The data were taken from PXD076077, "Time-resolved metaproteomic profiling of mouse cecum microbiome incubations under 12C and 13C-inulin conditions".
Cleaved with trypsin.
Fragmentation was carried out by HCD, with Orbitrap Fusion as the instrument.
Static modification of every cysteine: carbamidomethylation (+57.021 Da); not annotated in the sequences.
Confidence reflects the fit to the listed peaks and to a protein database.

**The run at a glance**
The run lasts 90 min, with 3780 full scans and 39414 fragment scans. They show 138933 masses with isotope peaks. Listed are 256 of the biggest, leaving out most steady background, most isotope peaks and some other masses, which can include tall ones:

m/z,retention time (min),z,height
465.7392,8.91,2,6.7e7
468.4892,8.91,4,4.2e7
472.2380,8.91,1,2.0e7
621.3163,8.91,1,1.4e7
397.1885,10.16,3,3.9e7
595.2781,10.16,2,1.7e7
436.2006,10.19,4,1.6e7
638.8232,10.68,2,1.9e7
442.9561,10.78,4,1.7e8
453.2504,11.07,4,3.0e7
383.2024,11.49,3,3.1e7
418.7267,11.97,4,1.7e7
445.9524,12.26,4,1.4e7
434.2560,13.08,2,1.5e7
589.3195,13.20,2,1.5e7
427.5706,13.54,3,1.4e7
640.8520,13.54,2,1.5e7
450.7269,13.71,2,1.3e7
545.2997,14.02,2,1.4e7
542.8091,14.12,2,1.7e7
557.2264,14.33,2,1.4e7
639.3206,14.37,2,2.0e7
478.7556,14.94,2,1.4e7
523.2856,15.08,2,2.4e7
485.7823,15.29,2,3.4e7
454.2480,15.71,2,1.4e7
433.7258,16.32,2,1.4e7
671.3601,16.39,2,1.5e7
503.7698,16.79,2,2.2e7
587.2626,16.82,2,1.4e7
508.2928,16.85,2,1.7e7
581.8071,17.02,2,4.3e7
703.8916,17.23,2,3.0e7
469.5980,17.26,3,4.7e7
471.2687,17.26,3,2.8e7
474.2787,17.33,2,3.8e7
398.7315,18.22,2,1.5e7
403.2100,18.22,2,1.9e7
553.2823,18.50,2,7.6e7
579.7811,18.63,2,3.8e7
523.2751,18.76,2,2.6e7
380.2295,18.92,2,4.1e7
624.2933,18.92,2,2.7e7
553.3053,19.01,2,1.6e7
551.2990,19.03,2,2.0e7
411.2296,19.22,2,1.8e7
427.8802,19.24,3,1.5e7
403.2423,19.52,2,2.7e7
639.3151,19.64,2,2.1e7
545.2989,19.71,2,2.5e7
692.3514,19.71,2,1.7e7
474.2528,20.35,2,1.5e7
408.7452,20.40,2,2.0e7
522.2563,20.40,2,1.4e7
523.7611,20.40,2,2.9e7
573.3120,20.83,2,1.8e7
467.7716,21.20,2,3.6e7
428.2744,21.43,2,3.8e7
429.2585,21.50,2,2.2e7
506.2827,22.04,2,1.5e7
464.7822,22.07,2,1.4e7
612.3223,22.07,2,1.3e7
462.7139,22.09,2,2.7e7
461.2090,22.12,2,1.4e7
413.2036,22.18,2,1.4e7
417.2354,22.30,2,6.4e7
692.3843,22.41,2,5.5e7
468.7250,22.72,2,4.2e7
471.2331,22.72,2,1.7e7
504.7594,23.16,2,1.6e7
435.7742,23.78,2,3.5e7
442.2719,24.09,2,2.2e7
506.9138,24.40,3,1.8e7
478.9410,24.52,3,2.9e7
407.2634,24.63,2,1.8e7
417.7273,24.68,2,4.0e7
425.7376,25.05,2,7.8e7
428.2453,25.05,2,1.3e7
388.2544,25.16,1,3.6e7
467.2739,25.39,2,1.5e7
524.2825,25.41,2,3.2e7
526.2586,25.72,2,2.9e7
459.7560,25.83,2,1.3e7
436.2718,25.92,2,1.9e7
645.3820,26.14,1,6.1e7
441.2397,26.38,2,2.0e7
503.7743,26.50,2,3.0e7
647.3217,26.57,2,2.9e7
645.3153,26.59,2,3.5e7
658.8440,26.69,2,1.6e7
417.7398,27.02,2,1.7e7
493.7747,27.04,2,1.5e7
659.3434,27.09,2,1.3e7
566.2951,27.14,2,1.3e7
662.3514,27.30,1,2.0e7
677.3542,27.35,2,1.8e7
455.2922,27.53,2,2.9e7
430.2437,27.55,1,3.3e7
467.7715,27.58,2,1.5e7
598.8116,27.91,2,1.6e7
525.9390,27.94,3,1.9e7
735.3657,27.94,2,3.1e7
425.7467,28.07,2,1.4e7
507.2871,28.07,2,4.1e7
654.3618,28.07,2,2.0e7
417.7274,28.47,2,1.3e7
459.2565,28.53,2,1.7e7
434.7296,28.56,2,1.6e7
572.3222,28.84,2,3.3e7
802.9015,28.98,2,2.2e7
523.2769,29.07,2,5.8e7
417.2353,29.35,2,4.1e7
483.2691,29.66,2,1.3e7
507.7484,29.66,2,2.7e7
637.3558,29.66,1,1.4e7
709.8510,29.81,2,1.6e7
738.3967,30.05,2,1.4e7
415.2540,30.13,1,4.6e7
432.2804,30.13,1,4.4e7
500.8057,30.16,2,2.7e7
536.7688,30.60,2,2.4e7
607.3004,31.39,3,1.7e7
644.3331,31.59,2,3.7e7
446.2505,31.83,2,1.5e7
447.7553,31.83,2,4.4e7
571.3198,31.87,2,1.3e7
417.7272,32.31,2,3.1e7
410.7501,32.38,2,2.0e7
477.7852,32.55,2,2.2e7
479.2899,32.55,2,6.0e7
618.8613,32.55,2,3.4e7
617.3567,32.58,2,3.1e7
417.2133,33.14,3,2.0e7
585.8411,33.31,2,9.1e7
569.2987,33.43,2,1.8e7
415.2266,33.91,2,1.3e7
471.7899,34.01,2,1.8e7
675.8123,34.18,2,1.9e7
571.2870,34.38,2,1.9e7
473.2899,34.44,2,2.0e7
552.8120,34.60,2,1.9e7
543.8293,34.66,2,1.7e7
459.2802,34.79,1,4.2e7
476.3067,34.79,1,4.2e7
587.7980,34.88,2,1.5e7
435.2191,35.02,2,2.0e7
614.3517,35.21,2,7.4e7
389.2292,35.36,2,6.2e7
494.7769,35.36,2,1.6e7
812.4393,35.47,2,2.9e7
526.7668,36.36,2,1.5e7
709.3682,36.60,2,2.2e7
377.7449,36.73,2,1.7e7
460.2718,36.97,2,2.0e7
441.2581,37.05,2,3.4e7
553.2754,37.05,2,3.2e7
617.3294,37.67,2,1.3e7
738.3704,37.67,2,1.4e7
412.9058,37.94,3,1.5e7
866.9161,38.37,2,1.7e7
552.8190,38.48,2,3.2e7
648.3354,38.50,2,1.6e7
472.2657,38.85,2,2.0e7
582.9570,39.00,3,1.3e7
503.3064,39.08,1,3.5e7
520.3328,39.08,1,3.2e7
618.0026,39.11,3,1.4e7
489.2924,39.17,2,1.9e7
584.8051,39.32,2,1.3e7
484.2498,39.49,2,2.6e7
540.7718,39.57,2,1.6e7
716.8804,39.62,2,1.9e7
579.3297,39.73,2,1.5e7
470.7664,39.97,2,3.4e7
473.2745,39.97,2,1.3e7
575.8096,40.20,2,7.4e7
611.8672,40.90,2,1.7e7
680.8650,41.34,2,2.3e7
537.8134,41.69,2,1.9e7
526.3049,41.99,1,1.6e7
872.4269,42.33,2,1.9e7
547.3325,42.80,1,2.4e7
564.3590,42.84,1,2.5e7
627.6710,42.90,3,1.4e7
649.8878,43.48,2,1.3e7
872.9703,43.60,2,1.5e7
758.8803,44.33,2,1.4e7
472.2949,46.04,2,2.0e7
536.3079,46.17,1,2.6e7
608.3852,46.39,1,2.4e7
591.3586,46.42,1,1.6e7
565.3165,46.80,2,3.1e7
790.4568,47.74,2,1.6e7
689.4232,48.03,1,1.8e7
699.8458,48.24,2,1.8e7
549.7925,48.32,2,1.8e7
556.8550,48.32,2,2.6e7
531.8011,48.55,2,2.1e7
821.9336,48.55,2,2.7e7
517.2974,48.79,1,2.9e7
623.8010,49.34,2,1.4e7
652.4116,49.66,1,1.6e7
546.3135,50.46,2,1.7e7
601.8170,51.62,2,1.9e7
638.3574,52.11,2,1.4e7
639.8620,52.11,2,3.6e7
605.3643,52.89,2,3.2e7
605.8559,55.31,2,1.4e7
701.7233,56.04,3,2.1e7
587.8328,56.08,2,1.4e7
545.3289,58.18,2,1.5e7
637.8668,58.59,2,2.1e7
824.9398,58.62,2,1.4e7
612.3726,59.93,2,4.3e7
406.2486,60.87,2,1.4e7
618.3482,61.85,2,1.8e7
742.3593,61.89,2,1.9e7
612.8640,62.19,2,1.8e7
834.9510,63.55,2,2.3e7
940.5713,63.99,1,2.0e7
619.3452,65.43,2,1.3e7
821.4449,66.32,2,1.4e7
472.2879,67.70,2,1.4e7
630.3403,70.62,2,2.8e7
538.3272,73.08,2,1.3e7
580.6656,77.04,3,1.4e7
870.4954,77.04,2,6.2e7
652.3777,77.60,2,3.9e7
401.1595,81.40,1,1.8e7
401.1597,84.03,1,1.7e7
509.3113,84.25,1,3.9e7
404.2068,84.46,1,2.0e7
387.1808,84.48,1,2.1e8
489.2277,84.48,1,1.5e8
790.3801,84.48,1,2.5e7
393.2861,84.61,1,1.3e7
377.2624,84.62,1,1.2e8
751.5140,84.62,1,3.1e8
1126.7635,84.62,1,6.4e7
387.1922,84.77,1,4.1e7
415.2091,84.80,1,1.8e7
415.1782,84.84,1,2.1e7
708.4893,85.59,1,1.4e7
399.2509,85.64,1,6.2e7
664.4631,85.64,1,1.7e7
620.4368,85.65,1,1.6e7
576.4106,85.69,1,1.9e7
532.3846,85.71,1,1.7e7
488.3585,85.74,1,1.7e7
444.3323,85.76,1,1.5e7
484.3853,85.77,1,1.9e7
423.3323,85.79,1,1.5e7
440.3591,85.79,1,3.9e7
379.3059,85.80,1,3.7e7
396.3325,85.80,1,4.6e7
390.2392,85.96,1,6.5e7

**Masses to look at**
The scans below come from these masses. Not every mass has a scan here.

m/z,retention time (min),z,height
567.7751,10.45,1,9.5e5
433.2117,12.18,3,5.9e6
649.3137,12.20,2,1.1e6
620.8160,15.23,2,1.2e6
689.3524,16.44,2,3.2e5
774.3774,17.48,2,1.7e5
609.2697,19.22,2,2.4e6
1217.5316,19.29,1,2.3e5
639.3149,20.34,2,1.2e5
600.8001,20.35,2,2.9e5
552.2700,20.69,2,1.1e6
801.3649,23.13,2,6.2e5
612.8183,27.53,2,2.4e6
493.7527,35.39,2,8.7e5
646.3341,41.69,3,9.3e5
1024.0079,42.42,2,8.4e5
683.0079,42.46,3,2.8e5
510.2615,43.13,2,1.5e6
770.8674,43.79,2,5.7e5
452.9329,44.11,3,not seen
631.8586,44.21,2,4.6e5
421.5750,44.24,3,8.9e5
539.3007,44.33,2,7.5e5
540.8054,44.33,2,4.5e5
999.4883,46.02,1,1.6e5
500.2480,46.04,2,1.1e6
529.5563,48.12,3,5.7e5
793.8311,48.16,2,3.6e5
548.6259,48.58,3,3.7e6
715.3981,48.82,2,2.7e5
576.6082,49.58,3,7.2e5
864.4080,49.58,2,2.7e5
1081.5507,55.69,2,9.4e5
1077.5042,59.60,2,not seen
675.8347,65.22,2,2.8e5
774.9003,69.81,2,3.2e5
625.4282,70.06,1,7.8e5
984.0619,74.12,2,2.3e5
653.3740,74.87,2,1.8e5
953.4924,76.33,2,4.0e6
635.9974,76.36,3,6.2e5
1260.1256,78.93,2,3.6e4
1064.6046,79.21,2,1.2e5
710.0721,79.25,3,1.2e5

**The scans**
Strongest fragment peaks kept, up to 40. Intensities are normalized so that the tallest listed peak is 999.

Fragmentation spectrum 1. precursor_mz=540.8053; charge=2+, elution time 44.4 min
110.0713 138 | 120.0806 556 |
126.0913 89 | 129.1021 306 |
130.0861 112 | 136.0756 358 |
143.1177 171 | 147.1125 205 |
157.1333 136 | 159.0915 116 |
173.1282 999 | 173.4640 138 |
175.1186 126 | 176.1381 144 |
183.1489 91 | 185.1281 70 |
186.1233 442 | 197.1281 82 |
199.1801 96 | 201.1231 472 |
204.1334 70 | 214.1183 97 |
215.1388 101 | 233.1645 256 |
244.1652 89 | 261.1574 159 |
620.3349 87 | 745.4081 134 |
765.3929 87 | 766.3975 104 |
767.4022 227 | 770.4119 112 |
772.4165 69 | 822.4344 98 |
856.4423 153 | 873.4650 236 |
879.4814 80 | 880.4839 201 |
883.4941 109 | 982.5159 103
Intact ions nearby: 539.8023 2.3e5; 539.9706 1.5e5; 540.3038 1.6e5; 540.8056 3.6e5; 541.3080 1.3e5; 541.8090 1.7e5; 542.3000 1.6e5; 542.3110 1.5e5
Rank 1: SLIFNELNK via the M+3 peak - low / ISLSDTLFGK - very low
More than one peptide fits the precursor and some of the fragments.
Explained peaks for the leading candidate: [(147.1125, "y1"), (261.1574, "y2"), (201.1231, "b2"), (129.1021, "y1-H2O"), (130.0861, "y1-NH3"), (173.1282, "a2"), (120.0806, "immonium F")]

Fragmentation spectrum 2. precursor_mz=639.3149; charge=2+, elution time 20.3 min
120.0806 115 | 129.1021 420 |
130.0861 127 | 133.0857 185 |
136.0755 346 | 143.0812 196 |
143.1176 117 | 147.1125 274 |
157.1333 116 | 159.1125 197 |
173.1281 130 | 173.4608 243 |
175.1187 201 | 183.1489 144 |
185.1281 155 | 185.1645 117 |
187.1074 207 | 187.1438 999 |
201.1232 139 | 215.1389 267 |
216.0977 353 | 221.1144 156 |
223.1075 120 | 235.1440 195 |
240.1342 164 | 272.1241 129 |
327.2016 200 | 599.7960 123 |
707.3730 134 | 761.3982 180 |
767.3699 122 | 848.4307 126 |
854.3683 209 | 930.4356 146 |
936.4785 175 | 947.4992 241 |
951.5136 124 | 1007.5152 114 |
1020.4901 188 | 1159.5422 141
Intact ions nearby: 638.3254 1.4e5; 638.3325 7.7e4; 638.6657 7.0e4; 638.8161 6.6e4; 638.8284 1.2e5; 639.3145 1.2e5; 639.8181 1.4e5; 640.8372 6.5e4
Rank 1: VSAGEDSITVDGK - moderate
Explained peaks: [(147.1125, "y1"), (1020.4901, "y10"), (187.1074, "b2"), (129.1021, "y1-H2O"), (130.0861, "y1-NH3"), (240.1342, "b3-H2O"), (159.1125, "a2")]

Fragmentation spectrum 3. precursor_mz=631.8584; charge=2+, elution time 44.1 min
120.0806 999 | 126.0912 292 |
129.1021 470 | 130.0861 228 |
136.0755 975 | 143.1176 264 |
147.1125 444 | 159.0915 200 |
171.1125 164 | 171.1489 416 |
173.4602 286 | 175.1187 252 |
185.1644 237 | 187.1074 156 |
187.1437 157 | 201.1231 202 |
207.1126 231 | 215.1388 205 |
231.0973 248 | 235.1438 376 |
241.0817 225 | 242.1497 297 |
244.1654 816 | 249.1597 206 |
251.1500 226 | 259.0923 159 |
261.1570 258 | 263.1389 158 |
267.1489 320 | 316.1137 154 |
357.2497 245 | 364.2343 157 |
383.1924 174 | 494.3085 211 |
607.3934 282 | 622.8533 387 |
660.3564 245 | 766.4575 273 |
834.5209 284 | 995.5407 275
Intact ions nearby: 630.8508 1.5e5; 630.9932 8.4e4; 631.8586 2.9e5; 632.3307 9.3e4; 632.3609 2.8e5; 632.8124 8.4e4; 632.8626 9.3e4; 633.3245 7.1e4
Rank 1: EEGLNIIHLPK - very high
Explained peaks: [(147.1125, "y1"), (244.1654, "y2"), (357.2497, "y3"), (494.3085, "y4"), (607.3934, "y5"), (834.5209, "y7"), (259.0923, "b2"), (316.1137, "b3"), (129.1021, "y1-H2O"), (130.0861, "y1-NH3"), (241.0817, "b2-H2O"), (231.0973, "a2"), (622.8533, "precursor-H2O^2"), (364.2343, "internal IIH")]

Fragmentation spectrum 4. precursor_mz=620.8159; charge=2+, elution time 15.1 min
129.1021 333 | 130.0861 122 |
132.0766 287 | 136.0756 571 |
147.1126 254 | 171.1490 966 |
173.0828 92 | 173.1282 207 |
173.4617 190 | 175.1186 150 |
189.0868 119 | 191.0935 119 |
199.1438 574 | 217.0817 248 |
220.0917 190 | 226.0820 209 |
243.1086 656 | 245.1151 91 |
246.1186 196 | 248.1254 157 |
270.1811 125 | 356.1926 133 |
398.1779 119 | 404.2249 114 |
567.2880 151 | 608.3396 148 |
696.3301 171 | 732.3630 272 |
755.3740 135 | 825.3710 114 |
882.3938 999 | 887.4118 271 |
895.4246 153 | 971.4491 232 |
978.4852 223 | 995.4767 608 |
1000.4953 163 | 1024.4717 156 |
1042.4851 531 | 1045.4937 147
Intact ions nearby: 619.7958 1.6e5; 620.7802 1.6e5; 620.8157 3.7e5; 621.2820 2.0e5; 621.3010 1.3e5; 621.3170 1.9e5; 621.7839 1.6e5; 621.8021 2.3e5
Rank 1: VVASEM(ox)GAYAVK - high
Explained peaks: [(147.1126, "y1"), (608.3396, "y6"), (755.3740, "y7"), (971.4491, "y9"), (1042.4851, "y10"), (199.1438, "b2"), (270.1811, "b3"), (129.1021, "y1-H2O"), (130.0861, "y1-NH3"), (978.4852, "y10-CH4SO"), (1024.4717, "y10-H2O"), (171.1490, "a2"), (136.0756, "immonium Y")]

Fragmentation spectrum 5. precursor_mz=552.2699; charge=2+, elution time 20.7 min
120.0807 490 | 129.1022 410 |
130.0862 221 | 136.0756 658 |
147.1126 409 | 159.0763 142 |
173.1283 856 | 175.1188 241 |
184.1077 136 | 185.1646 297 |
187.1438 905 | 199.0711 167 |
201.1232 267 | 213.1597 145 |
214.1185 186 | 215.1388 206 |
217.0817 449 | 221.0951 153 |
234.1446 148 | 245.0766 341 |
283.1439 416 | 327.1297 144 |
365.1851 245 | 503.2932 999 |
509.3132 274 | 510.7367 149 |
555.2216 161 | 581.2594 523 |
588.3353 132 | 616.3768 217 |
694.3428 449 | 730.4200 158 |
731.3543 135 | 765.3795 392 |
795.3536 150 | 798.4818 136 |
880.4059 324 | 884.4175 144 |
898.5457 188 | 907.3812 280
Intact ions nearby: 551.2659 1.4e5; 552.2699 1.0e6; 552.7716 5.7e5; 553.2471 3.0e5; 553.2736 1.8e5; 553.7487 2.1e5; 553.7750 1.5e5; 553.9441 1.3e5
Rank 1: DEENIGGTLR - very high
Explained peaks: [(175.1188, "y1"), (503.2932, "y5"), (616.3768, "y6"), (730.4200, "y7"), (245.0766, "b2"), (217.0817, "a2")]

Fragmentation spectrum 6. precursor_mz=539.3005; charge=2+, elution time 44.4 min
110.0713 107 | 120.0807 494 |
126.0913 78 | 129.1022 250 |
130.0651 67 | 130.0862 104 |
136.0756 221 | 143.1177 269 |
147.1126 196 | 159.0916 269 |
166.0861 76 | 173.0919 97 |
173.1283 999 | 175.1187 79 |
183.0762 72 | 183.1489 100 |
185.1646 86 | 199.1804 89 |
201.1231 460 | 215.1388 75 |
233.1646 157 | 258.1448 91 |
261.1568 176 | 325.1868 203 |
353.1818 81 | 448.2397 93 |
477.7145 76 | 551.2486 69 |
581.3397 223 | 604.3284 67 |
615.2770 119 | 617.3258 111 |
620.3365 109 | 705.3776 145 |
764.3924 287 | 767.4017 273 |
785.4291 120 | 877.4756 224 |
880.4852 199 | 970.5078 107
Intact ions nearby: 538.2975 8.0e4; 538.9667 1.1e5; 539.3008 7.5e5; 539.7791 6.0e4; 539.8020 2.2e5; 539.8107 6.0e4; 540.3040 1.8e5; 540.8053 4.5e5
Rank 1: SLIFNELNK - high
Explained peaks: [(147.1126, "y1"), (261.1568, "y2"), (617.3258, "y5"), (764.3924, "y6"), (877.4756, "y7"), (201.1231, "b2"), (129.1022, "y1-H2O"), (130.0862, "y1-NH3"), (173.1283, "a2"), (120.0807, "immonium F")]

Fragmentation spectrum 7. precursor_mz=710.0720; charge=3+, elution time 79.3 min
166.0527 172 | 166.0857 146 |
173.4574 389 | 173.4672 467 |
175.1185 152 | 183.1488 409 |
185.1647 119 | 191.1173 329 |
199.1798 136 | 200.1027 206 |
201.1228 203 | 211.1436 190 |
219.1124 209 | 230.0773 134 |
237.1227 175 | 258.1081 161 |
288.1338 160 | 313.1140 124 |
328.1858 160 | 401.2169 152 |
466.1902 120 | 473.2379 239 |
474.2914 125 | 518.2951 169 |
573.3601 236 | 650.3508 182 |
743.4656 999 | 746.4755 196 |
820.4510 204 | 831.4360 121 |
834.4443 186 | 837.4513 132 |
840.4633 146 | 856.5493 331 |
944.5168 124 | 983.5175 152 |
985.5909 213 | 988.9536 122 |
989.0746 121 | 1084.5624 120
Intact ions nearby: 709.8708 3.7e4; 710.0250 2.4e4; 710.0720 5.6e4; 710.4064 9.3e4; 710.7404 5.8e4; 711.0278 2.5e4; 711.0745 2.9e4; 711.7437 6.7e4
Rank 1: AFSLVQQGIAQELGIVDIVK - high
Explained peaks: [(474.2914, "y4"), (573.3601, "y5"), (743.4656, "y7"), (856.5493, "y8"), (985.5909, "y9"), (219.1124, "b2"), (518.2951, "b5"), (831.4360, "b8"), (944.5168, "b9"), (288.1338, "b3-H2O"), (401.2169, "b4-H2O"), (191.1173, "a2"), (328.1858, "internal IVD")]

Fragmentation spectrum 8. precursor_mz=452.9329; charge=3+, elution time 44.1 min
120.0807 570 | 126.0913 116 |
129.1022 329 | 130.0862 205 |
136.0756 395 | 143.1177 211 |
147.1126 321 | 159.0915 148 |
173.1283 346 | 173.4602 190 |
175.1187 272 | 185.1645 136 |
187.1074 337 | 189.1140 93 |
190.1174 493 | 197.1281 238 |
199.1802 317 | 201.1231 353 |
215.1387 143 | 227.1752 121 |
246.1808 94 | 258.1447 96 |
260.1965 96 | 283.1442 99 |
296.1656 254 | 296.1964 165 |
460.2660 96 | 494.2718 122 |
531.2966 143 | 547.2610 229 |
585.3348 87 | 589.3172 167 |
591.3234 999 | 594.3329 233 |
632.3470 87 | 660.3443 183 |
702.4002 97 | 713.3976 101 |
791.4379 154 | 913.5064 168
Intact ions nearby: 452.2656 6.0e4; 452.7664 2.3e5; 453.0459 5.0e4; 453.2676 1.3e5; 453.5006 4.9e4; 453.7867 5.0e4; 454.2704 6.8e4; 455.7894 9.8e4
Rank 1: DVILSIQHLSTK via the M+3 peak - high
Explained peaks: [(147.1126, "y1"), (585.3348, "y5"), (713.3976, "y6"), (913.5064, "y8"), (129.1022, "y1-H2O"), (130.0862, "y1-NH3"), (159.0915, "y3-H2O^2"), (187.1074, "a2")]

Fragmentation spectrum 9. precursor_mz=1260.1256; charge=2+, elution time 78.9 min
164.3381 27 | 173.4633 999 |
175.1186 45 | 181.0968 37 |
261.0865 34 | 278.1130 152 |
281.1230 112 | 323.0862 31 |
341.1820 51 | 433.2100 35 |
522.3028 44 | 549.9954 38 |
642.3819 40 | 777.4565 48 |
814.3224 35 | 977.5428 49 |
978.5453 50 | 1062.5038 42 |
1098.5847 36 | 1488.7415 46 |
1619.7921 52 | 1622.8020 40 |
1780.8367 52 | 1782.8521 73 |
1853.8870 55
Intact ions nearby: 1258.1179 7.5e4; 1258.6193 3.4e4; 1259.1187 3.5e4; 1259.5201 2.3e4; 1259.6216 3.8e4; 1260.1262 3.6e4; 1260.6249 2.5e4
Rank 1: unassigned

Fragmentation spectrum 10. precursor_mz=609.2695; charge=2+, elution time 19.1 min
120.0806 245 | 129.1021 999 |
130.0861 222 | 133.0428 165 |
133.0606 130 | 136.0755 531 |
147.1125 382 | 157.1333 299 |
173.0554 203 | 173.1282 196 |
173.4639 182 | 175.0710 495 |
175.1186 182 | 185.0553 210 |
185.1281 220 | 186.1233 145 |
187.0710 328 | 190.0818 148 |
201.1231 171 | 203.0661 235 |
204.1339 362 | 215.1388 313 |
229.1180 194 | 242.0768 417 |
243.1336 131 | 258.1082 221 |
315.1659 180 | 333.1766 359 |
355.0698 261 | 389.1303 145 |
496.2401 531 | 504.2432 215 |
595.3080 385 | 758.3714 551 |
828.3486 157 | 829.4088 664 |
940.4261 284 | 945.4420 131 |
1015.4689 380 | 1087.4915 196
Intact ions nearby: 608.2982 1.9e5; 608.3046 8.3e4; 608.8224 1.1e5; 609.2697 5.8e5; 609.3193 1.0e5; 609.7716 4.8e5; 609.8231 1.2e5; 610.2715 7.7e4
Rank 1: DSGEAYVYEGK - very high
Explained peaks: [(147.1125, "y1"), (204.1339, "y2"), (333.1766, "y3"), (496.2401, "y4"), (595.3080, "y5"), (758.3714, "y6"), (829.4088, "y7"), (1015.4689, "y9"), (203.0661, "b2"), (389.1303, "b4"), (129.1021, "y1-H2O"), (130.0861, "y1-NH3"), (186.1233, "y2-H2O"), (315.1659, "y3-H2O"), (185.0553, "b2-H2O"), (242.0768, "b3-H2O"), (175.0710, "a2"), (187.0710, "internal GE"), (258.1082, "internal GEA"), (136.0755, "immonium Y")]

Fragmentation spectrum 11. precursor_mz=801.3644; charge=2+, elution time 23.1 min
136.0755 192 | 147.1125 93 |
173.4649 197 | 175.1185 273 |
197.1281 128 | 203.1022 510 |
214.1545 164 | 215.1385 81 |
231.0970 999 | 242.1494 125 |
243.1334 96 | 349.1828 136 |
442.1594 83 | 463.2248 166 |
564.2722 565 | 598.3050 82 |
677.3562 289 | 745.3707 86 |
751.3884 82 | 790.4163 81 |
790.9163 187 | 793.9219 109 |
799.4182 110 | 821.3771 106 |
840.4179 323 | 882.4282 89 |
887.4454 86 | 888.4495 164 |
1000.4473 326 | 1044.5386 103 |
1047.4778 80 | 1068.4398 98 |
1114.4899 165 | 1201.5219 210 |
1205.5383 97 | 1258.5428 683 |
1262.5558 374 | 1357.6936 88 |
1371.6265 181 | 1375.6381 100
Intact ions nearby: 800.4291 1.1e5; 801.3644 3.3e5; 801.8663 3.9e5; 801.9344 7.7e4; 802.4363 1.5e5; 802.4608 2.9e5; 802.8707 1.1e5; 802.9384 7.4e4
Rank 1: TEIGSNCYITNSSR - very high
Explained peaks: [(175.1185, "y1"), (349.1828, "y3"), (463.2248, "y4"), (564.2722, "y5"), (677.3562, "y6"), (840.4179, "y7"), (1000.4473, "y8"), (1114.4899, "y9"), (1201.5219, "y10"), (1258.5428, "y11"), (1371.6265, "y12"), (231.0970, "b2"), (203.1022, "a2"), (197.1281, "internal IT-H2O"), (215.1385, "internal IT"), (243.1334, "internal EI"), (136.0755, "immonium Y")]

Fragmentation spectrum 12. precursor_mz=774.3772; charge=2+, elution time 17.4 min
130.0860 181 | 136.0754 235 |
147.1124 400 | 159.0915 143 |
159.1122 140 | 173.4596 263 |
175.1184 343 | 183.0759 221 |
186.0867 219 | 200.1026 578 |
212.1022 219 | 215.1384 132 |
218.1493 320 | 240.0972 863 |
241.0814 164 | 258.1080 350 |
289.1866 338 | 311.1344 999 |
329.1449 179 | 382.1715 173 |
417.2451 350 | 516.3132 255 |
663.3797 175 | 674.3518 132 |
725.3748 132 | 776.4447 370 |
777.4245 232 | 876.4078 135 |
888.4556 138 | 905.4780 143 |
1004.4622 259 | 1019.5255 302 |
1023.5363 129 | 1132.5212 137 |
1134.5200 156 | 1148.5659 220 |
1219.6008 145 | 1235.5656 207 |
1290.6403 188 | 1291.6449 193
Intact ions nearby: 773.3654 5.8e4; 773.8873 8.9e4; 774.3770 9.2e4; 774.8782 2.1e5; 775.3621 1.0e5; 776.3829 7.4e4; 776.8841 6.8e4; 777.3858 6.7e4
Rank 1: EQAAENQNFVQAAK - very high
Explained peaks: [(147.1124, "y1"), (218.1493, "y2"), (289.1866, "y3"), (417.2451, "y4"), (516.3132, "y5"), (663.3797, "y6"), (777.4245, "y7"), (905.4780, "y8"), (1019.5255, "y9"), (1148.5659, "y10"), (1219.6008, "y11"), (1290.6403, "y12"), (258.1080, "b2"), (329.1449, "b3"), (130.0860, "y1-NH3"), (888.4556, "y8-NH3"), (240.0972, "b2-H2O"), (241.0814, "b2-NH3"), (311.1344, "b3-H2O"), (382.1715, "b4-H2O"), (200.1026, "internal QA"), (1291.6449, "y12 13C")]

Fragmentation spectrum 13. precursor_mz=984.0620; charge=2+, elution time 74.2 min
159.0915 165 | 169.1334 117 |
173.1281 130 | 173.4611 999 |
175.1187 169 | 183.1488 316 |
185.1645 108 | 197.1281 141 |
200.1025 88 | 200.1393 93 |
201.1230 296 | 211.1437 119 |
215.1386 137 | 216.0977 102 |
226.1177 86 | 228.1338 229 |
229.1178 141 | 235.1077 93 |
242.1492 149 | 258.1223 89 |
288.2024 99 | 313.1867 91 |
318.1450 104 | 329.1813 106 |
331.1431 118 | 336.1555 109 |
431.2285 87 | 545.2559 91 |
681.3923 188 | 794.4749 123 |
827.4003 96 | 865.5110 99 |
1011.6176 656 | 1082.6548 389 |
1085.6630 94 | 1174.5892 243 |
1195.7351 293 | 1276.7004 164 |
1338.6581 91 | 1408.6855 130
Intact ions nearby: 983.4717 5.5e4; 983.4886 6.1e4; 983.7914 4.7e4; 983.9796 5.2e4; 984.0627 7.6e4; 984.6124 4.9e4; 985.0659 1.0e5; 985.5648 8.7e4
Rank 1: VQDTTNLLAPATGAVIALAK - high
Explained peaks: [(1011.6176, "y11"), (1082.6548, "y12"), (1195.7351, "y13"), (228.1338, "b2"), (545.2559, "b5"), (201.1230, "y2-NH3"), (200.1393, "a2"), (329.1813, "internal TNL")]

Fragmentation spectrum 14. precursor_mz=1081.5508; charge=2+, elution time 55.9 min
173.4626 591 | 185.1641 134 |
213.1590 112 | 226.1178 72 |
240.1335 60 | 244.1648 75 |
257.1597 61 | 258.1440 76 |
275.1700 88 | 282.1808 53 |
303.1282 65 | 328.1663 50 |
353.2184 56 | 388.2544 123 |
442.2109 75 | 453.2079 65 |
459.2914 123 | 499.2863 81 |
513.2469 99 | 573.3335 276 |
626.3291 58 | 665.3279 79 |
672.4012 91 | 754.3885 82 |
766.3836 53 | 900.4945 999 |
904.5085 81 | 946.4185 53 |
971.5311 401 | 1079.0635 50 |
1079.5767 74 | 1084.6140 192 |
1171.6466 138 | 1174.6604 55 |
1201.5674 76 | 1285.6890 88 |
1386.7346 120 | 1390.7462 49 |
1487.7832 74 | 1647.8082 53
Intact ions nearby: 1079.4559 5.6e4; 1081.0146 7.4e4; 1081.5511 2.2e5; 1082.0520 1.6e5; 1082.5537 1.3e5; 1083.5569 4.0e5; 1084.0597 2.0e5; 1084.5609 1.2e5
Rank 1: IVSAGSCTTNSLAPMVNALQK - very high
Explained peaks: [(275.1700, "y2"), (388.2544, "y3"), (459.2914, "y4"), (573.3335, "y5"), (672.4012, "y6"), (900.4945, "y8"), (971.5311, "y9"), (1084.6140, "y10"), (1171.6466, "y11"), (1285.6890, "y12"), (1386.7346, "y13"), (1487.7832, "y14"), (1647.8082, "y15"), (213.1590, "b2"), (257.1597, "y2-H2O"), (258.1440, "y2-NH3"), (282.1808, "b3-H2O"), (353.2184, "b4-H2O"), (185.1641, "a2"), (303.1282, "internal TNS"), (328.1663, "internal PMV"), (442.2109, "internal PMVN"), (513.2469, "internal PMVNA"), (626.3291, "internal PMVNAL")]

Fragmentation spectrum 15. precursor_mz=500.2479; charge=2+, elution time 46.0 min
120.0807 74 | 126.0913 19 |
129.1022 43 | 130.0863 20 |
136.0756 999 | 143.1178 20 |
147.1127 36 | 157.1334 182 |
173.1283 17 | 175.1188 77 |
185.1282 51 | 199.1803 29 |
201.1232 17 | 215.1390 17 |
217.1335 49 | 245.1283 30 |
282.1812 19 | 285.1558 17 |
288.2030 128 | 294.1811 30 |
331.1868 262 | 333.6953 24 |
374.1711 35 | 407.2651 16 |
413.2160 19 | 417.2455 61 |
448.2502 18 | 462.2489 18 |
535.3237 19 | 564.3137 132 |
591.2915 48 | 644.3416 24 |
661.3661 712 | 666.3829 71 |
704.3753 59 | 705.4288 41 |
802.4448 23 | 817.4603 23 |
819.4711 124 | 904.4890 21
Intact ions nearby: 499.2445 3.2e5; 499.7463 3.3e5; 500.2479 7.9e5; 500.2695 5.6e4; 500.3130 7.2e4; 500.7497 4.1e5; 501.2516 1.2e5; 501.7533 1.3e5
Rank 1: DGYPFELR via the M+3 peak - very high
Explained peaks: [(175.1188, "y1"), (288.2030, "y2"), (417.2455, "y3"), (564.3137, "y4"), (661.3661, "y5"), (331.1868, "y5^2"), (644.3416, "y5-NH3"), (217.1335, "internal PF-CO"), (245.1283, "internal PF"), (374.1711, "internal PFE"), (120.0807, "immonium F"), (136.0756, "immonium Y")]

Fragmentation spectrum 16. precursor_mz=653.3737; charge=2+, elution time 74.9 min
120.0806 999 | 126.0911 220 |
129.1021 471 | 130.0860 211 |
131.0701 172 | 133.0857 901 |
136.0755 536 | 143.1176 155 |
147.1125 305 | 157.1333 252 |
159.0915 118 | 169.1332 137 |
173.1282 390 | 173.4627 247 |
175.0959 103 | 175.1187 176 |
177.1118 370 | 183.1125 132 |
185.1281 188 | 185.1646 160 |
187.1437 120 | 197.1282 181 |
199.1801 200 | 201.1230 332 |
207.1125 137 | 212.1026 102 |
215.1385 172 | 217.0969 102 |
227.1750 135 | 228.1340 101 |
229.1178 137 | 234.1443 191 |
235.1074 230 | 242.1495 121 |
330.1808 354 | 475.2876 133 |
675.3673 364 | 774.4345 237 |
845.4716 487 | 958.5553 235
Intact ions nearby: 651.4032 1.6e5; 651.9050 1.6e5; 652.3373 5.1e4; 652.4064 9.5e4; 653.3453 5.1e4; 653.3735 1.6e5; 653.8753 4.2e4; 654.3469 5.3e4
Rank 1: FSILAVAEGAISK - very high
Explained peaks: [(147.1125, "y1"), (234.1443, "y2"), (475.2876, "y5"), (675.3673, "y7"), (774.4345, "y8"), (845.4716, "y9"), (958.5553, "y10"), (235.1074, "b2"), (129.1021, "y1-H2O"), (130.0860, "y1-NH3"), (217.0969, "b2-H2O"), (330.1808, "b3-H2O"), (207.1125, "a2"), (242.1495, "internal AVA"), (120.0806, "immonium F")]

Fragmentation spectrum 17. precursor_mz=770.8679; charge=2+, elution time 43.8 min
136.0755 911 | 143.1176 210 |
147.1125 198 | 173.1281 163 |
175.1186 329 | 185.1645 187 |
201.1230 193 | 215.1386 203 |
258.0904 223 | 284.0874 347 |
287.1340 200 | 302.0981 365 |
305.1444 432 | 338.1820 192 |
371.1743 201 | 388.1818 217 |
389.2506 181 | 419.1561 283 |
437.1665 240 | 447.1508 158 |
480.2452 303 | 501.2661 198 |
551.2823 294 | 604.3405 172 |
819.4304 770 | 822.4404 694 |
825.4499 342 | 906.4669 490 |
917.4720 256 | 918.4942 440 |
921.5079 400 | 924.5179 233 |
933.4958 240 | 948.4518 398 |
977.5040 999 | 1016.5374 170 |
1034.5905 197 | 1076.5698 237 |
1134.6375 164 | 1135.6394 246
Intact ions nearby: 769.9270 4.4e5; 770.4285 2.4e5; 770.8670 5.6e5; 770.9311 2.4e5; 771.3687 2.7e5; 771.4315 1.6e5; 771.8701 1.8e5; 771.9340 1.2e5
Rank 1: EGDYVAGANIAGFEK - very high
Explained peaks: [(147.1125, "y1"), (480.2452, "y4"), (551.2823, "y5"), (906.4669, "y9"), (977.5040, "y10"), (1076.5698, "y11"), (302.0981, "b3"), (284.0874, "b3-H2O"), (447.1508, "b4-H2O"), (136.0755, "immonium Y")]

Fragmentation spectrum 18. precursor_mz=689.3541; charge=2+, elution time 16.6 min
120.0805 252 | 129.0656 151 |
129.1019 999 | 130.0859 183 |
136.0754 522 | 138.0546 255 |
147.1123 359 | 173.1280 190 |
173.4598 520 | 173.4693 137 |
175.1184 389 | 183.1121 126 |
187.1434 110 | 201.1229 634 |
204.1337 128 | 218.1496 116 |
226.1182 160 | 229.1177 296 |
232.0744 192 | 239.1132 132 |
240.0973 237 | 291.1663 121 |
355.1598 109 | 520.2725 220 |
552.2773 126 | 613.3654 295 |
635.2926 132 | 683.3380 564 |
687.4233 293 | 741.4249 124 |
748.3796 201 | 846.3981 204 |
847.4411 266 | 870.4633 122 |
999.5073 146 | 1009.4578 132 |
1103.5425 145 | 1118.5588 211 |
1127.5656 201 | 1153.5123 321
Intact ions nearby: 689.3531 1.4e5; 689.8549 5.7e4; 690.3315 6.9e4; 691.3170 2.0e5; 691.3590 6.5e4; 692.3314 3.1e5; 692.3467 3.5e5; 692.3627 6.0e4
Rank 1: MKDGVVIVNCSR - high
Explained peaks: [(175.1184, "y1"), (635.2926, "y5"), (748.3796, "y6"), (847.4411, "y7"), (1118.5588, "y10")]

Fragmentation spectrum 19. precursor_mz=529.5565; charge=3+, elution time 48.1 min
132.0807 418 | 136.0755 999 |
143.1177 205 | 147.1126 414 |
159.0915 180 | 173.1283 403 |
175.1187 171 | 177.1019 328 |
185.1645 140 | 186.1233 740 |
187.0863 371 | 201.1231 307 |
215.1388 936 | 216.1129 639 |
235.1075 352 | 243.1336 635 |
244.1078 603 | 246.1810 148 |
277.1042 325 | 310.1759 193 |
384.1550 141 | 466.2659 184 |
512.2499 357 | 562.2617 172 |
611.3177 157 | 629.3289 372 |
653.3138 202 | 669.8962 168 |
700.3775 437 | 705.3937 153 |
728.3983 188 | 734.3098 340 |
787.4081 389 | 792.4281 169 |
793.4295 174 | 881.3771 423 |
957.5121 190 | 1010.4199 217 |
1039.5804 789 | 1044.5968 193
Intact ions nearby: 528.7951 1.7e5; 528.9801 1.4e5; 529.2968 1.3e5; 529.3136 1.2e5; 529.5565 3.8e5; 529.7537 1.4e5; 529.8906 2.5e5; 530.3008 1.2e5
Rank 1: GWEGFEFGDHYDK - very high
Explained peaks: [(147.1126, "y1"), (562.2617, "y4"), (734.3098, "y6"), (881.3771, "y7"), (1010.4199, "y8"), (244.1078, "b2"), (216.1129, "a2"), (136.0755, "immonium Y"), (159.0915, "immonium W")]

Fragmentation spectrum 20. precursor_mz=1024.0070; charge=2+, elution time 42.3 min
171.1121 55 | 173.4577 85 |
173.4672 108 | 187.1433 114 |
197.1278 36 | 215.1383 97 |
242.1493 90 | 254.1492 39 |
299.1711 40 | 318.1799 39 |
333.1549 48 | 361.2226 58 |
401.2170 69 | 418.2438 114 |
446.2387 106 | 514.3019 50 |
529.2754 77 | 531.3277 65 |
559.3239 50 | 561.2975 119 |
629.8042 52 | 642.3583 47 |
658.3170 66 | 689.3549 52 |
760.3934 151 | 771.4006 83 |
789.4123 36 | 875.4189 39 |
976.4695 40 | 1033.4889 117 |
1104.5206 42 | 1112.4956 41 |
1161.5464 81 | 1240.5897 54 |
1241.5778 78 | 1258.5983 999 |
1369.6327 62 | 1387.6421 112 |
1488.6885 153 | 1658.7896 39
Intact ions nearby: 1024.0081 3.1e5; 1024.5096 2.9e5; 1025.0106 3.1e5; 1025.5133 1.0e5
Rank 1: LGAFGLTEPGAGTDAQGQQTK - very high
Explained peaks: [(561.2975, "y5"), (689.3549, "y6"), (760.3934, "y7"), (875.4189, "y8"), (976.4695, "y9"), (1033.4889, "y10"), (1104.5206, "y11"), (1161.5464, "y12"), (1258.5983, "y13"), (629.8042, "y13^2"), (1387.6421, "y14"), (1488.6885, "y15"), (1658.7896, "y17"), (171.1121, "b2"), (242.1493, "b3"), (446.2387, "b5"), (559.3239, "b6"), (789.4123, "b8"), (1240.5897, "y13-H2O"), (1241.5778, "y13-NH3"), (1369.6327, "y14-H2O"), (642.3583, "b7-H2O"), (771.4006, "b8-H2O"), (418.2438, "a5"), (531.3277, "a6"), (187.1433, "internal LT-CO"), (197.1278, "internal LT-H2O"), (215.1383, "internal LT"), (318.1799, "internal FGL"), (333.1549, "internal GAFG")]

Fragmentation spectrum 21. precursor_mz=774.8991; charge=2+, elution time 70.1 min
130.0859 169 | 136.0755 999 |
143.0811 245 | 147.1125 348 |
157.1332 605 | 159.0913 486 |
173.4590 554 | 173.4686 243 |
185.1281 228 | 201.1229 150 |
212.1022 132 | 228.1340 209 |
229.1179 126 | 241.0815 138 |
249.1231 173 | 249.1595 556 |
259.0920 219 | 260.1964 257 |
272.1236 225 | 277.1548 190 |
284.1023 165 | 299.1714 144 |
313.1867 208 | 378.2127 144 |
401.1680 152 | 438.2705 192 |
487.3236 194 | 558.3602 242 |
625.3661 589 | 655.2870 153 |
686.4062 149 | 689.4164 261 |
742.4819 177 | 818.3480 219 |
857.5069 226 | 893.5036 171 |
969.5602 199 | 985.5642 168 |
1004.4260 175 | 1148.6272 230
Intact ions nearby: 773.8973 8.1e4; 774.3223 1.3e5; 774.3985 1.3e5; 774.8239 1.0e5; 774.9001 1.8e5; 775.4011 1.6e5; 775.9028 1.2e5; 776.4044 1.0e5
Rank 1: AAEEYQDALANLLK - low / AAEEYQDALANILK - low
The sequence fits with Ile and with Leu.
Explained peaks for the leading candidate: [(147.1125, "y1"), (260.1964, "y2"), (487.3236, "y4"), (558.3602, "y5"), (742.4819, "y7"), (857.5069, "y8"), (985.5642, "y9"), (1148.6272, "y10"), (143.0811, "b2"), (272.1236, "b3"), (401.1680, "b4"), (130.0859, "y1-NH3"), (299.1714, "internal LAN"), (136.0755, "immonium Y")]

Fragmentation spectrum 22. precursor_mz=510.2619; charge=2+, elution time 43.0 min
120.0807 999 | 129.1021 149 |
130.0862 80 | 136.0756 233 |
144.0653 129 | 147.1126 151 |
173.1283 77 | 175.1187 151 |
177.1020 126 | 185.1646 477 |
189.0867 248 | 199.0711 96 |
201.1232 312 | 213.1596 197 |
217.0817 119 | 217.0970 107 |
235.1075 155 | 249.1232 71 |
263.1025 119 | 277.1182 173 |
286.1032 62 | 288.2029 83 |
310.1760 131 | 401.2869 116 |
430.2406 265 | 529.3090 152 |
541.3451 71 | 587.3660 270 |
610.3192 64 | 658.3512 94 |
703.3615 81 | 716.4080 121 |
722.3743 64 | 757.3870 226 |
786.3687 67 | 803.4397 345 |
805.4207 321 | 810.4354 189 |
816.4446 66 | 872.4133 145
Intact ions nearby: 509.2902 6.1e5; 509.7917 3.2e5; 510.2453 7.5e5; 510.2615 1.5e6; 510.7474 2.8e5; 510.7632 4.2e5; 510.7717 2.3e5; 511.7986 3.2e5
Rank 1: QQGVDINDK via the M+3 peak - low / SESNKEGLR - very low
More than one peptide fits the precursor and some of the fragments.
Explained peaks for the leading candidate: [(147.1126, "y1"), (703.3615, "y6"), (129.1021, "y1-H2O"), (130.0862, "y1-NH3")]

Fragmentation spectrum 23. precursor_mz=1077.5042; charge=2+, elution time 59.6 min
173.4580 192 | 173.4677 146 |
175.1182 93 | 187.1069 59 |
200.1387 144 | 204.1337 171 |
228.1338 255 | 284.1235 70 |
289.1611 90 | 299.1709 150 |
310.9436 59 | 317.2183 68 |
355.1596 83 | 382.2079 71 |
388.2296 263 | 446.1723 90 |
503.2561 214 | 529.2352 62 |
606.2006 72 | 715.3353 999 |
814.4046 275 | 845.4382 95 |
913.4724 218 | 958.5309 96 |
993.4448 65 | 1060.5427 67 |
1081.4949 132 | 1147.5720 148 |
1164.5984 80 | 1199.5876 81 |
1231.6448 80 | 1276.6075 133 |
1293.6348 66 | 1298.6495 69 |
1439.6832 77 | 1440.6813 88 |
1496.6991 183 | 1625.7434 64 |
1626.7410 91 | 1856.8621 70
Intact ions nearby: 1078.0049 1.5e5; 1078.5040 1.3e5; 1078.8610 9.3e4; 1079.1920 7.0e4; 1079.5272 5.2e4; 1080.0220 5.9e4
Rank 1: NLATEEGYESFVVPDDVGGR - very high
Explained peaks: [(175.1182, "y1"), (289.1611, "y3"), (388.2296, "y4"), (503.2561, "y5"), (814.4046, "y8"), (913.4724, "y9"), (1060.5427, "y10"), (1147.5720, "y11"), (1276.6075, "y12"), (1496.6991, "y14"), (1625.7434, "y15"), (228.1338, "b2"), (299.1709, "b3"), (382.2079, "b4-H2O"), (200.1387, "a2"), (1626.7410, "y15 13C")]

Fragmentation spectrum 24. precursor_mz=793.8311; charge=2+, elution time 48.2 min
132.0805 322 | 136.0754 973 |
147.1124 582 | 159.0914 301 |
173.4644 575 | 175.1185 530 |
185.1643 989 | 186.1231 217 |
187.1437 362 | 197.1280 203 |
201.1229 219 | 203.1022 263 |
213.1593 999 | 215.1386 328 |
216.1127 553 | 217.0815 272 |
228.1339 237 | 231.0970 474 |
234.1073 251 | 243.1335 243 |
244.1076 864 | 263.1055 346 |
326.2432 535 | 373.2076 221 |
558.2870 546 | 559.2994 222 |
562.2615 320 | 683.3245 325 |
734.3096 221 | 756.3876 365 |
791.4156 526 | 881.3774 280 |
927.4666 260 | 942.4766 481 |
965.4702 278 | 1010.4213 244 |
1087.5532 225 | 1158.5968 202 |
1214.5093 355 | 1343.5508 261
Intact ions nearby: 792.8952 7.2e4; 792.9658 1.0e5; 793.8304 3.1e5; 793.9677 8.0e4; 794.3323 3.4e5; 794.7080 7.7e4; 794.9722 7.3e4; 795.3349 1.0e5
The same neutral mass as scan 19, in a different charge state and at about the same time. The peaks in common include that scan's b2, y1, y4, y6, y7 and y8.
Rank 1: GWEGFEFGDHYDK - very high
Explained peaks: [(147.1124, "y1"), (562.2615, "y4"), (734.3096, "y6"), (881.3774, "y7"), (1010.4213, "y8"), (1214.5093, "y10"), (1343.5508, "y11"), (244.1076, "b2"), (216.1127, "a2"), (136.0754, "immonium Y"), (159.0914, "immonium W")]

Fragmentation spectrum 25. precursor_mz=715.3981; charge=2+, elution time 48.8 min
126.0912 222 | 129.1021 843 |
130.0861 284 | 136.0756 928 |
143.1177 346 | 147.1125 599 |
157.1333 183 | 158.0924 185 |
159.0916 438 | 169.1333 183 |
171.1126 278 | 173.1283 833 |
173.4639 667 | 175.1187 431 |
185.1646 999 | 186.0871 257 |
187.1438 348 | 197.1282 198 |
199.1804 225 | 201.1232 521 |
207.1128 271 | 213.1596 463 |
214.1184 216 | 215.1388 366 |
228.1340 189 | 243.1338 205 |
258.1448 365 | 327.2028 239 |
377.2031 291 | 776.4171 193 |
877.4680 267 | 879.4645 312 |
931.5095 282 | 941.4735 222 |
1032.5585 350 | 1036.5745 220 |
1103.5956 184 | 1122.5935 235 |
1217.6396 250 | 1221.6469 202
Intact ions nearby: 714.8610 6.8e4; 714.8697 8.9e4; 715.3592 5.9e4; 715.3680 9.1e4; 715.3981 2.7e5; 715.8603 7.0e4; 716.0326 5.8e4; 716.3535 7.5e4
Rank 1: LVNATLNDVLTEK - very high
Explained peaks: [(147.1125, "y1"), (377.2031, "y3"), (931.5095, "y8"), (1032.5585, "y9"), (1103.5956, "y10"), (1217.6396, "y11"), (213.1596, "b2"), (327.2028, "b3"), (129.1021, "y1-H2O"), (130.0861, "y1-NH3"), (258.1448, "y2-H2O"), (1036.5745, "b10-NH3"), (185.1646, "a2")]

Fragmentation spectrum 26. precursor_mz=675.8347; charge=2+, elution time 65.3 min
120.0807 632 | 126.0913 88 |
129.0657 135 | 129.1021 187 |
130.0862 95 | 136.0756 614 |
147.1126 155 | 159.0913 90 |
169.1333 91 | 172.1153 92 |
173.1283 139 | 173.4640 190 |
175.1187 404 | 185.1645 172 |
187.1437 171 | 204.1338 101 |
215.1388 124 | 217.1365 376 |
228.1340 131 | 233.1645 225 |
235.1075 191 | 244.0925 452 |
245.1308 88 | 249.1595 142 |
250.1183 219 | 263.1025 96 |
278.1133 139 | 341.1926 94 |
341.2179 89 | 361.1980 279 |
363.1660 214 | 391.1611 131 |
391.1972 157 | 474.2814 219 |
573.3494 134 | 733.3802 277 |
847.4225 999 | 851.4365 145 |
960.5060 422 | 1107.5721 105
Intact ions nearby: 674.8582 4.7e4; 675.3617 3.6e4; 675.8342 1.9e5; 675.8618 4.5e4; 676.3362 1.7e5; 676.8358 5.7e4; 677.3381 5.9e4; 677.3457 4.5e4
Rank 1: GADFINCVIWR - very high
Explained peaks: [(175.1187, "y1"), (361.1980, "y2"), (474.2814, "y3"), (573.3494, "y4"), (733.3802, "y5"), (847.4225, "y6"), (960.5060, "y7"), (1107.5721, "y8"), (129.0657, "b2"), (244.0925, "b3"), (391.1611, "b4"), (363.1660, "a4"), (228.1340, "internal IN"), (235.1075, "internal DF-CO"), (263.1025, "internal DF"), (120.0807, "immonium F"), (159.0913, "immonium W")]

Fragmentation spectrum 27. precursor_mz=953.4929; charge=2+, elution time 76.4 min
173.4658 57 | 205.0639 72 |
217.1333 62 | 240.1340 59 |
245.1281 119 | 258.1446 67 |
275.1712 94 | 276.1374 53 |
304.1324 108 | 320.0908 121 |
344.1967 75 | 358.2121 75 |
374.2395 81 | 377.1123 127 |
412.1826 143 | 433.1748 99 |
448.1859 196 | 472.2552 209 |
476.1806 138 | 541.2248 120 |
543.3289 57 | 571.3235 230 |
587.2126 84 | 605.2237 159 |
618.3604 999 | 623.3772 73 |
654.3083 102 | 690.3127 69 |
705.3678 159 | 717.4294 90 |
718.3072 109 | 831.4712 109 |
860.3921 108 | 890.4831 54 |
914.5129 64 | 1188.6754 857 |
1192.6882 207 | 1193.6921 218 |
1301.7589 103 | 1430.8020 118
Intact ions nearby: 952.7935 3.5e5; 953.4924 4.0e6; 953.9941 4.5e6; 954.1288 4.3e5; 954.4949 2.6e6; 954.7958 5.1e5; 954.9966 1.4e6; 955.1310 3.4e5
Rank 1: GDM(ox)GVEIPFINVPFVQK - very high
Explained peaks: [(275.1712, "y2"), (374.2395, "y3"), (618.3604, "y5"), (717.4294, "y6"), (831.4712, "y7"), (1188.6754, "y10"), (1301.7589, "y11"), (1430.8020, "y12"), (320.0908, "b3"), (377.1123, "b4"), (476.1806, "b5"), (605.2237, "b6"), (718.3072, "b7"), (258.1446, "y2-NH3"), (412.1826, "b5-CH4SO"), (541.2248, "b6-CH4SO"), (587.2126, "b6-H2O"), (654.3083, "b7-CH4SO"), (448.1859, "a5"), (690.3127, "a7"), (205.0639, "internal M(ox)G"), (217.1333, "internal PF-CO"), (245.1281, "internal PF"), (304.1324, "internal M(ox)GV"), (344.1967, "internal VPF"), (358.2121, "internal IPF"), (433.1748, "internal M(ox)GVE"), (472.2552, "internal PFIN"), (571.3235, "internal PFINV")]

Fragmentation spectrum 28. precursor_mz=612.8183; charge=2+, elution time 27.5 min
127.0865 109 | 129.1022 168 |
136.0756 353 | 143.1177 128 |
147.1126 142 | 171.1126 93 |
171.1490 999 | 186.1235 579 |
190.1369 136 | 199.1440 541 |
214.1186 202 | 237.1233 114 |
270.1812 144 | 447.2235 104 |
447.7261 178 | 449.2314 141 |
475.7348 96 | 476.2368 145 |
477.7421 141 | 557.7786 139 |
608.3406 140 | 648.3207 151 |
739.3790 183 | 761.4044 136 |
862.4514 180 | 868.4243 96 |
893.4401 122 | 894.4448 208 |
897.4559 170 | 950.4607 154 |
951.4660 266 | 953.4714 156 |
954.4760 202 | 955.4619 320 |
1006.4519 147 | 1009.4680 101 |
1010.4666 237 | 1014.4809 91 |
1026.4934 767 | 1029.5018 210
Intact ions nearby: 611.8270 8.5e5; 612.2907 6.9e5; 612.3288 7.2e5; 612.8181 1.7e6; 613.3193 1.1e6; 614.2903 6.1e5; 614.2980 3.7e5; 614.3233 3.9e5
Against scan 4, this peptide measures about 16.00 Da lighter. The peaks in common include scan 4's b2, b3, y1 and y6. Shifted by that mass: that scan's y7 to 739.3790, y9 to 955.4619, y10 to 1026.4934.
Rank 1: VVASEMGAYAVK - very high
Explained peaks: [(147.1126, "y1"), (608.3406, "y6"), (739.3790, "y7"), (868.4243, "y8"), (955.4619, "y9"), (1026.4934, "y10"), (199.1440, "b2"), (270.1812, "b3"), (129.1022, "y1-H2O"), (1009.4680, "y10-NH3"), (171.1490, "a2"), (143.1177, "internal VA-CO"), (171.1126, "internal VA"), (136.0756, "immonium Y")]

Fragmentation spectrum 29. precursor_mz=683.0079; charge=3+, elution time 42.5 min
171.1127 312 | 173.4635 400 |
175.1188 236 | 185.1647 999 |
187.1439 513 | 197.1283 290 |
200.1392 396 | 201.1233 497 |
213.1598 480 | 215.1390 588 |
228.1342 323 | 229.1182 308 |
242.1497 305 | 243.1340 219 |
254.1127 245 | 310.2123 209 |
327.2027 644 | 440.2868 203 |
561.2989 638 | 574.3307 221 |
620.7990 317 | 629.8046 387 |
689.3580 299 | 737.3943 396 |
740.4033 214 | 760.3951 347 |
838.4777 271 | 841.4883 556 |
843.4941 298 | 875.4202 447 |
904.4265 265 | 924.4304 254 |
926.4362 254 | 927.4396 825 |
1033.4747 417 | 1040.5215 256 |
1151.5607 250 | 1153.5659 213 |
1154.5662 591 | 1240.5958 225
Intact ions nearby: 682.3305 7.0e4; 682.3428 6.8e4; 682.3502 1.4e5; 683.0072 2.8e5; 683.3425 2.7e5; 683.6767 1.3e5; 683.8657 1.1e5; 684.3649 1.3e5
Same neutral mass as scan 20, at another charge and at about the same time. Recurring here: that scan's b2, b3, y5, y6, y7, y8 and y13^2.
Rank 1: LGAFGLTEPGAGTDAQGQQTK - high
Explained peaks: [(561.2989, "y5"), (689.3580, "y6"), (760.3951, "y7"), (875.4202, "y8"), (629.8046, "y13^2"), (171.1127, "b2"), (242.1497, "b3"), (1240.5958, "y13-H2O"), (620.7990, "y13-H2O^2")]

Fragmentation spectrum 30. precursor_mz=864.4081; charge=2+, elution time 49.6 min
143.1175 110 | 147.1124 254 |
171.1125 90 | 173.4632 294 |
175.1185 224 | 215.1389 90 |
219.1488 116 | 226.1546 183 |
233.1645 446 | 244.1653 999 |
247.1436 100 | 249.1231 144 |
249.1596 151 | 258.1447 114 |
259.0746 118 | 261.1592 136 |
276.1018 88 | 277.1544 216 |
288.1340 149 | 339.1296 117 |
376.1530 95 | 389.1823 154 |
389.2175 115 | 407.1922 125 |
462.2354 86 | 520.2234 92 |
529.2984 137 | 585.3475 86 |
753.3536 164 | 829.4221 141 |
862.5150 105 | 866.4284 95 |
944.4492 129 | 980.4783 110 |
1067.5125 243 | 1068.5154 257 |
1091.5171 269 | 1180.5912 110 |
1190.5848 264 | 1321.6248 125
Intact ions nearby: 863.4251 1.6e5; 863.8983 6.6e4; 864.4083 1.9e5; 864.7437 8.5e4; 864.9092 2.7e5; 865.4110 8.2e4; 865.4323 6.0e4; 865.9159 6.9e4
Rank 1: GTFTMVFDHYSPTPK - very high
Explained peaks: [(147.1124, "y1"), (244.1653, "y2"), (529.2984, "y5"), (829.4221, "y7"), (944.4492, "y8"), (1091.5171, "y9"), (1190.5848, "y10"), (1321.6248, "y11"), (407.1922, "b4"), (226.1546, "y2-H2O"), (288.1340, "b3-H2O"), (389.1823, "b4-H2O"), (520.2234, "b5-H2O"), (219.1488, "internal VF-CO"), (247.1436, "internal VF"), (249.1231, "internal TF")]

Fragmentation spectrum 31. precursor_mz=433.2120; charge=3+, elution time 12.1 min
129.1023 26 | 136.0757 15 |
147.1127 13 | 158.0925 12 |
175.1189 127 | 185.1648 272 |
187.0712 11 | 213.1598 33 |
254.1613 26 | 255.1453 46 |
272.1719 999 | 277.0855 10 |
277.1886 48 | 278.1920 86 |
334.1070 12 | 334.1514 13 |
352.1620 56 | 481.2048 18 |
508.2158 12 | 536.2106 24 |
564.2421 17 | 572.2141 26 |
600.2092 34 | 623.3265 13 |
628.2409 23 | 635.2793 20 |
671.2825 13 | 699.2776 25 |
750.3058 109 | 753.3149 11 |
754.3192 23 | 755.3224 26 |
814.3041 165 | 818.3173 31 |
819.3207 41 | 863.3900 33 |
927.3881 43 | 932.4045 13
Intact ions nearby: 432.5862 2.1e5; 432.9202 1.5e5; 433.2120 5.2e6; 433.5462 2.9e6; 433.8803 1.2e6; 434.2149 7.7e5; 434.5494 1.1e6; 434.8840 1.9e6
Rank 1: VIGEM(ox)EHVDPR - high
Explained peaks: [(175.1189, "y1"), (272.1719, "y2"), (623.3265, "y5"), (213.1598, "b2"), (158.0925, "y1-NH3"), (254.1613, "y2-H2O"), (255.1453, "y2-NH3"), (185.1648, "a2"), (187.0712, "internal GE"), (277.0855, "internal EM(ox)"), (334.1070, "internal GEM(ox)"), (352.1620, "internal HVD"), (481.2048, "internal EHVD")]

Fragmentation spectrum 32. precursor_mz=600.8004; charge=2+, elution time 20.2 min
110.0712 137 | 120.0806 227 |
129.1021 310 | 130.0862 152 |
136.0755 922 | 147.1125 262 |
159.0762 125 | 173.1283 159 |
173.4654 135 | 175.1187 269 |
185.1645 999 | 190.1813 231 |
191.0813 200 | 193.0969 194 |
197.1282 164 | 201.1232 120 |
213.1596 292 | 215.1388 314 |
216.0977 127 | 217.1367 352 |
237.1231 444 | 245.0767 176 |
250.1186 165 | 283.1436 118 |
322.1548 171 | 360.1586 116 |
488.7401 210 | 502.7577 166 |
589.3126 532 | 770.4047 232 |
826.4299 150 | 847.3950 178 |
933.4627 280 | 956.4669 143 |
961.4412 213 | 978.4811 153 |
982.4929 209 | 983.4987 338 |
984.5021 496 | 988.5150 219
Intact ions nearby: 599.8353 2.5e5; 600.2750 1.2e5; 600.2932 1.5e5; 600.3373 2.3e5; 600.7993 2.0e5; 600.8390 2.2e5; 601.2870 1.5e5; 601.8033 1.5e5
Rank 1: MLDAPVSGGEPK - high
Explained peaks: [(147.1125, "y1"), (770.4047, "y8"), (956.4669, "y10"), (360.1586, "b3"), (129.1021, "y1-H2O"), (130.0862, "y1-NH3"), (217.1367, "a2")]

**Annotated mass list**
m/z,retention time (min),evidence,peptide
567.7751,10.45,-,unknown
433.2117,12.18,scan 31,VIGEM(ox)EHVDPR
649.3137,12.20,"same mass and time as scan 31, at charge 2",VIGEM(ox)EHVDPR
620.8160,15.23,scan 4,VVASEM(ox)GAYAVK
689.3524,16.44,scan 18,MKDGVVIVNCSR
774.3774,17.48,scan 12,EQAAENQNFVQAAK
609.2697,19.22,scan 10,DSGEAYVYEGK
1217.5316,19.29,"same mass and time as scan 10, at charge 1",DSGEAYVYEGK
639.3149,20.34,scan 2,VSAGEDSITVDGK (uncertain)
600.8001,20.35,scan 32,MLDAPVSGGEPK
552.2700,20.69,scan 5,DEENIGGTLR
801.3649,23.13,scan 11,TEIGSNCYITNSSR
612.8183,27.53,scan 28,VVASEMGAYAVK
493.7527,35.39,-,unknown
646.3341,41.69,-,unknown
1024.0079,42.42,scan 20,LGAFGLTEPGAGTDAQGQQTK
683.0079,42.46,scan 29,LGAFGLTEPGAGTDAQGQQTK
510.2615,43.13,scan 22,QQGVDINDK via the M+3 peak (only a guess)
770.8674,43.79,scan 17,EGDYVAGANIAGFEK
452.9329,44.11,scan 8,DVILSIQHLSTK via the M+3 peak
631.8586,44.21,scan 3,EEGLNIIHLPK
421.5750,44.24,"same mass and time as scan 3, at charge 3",EEGLNIIHLPK
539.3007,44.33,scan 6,SLIFNELNK
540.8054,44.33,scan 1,SLIFNELNK via the M+3 peak (only a guess)
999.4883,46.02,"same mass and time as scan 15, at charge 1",DGYPFELR via the M+3 peak
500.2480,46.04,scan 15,DGYPFELR via the M+3 peak
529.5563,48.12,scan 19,GWEGFEFGDHYDK
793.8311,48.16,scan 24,GWEGFEFGDHYDK
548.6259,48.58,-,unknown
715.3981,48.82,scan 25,LVNATLNDVLTEK
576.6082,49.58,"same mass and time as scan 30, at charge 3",GTFTMVFDHYSPTPK
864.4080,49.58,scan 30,GTFTMVFDHYSPTPK
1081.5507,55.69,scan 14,IVSAGSCTTNSLAPMVNALQK
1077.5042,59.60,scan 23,NLATEEGYESFVVPDDVGGR
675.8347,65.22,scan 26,GADFINCVIWR
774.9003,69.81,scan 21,AAEEYQDALANLLK (I or L uncertain)
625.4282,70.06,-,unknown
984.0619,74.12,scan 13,VQDTTNLLAPATGAVIALAK
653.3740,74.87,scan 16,FSILAVAEGAISK
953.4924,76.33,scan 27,GDM(ox)GVEIPFINVPFVQK
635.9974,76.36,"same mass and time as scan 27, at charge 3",GDM(ox)GVEIPFINVPFVQK
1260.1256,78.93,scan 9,unknown
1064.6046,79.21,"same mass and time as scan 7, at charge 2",AFSLVQQGIAQELGIVDIVK
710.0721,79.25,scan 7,AFSLVQQGIAQELGIVDIVK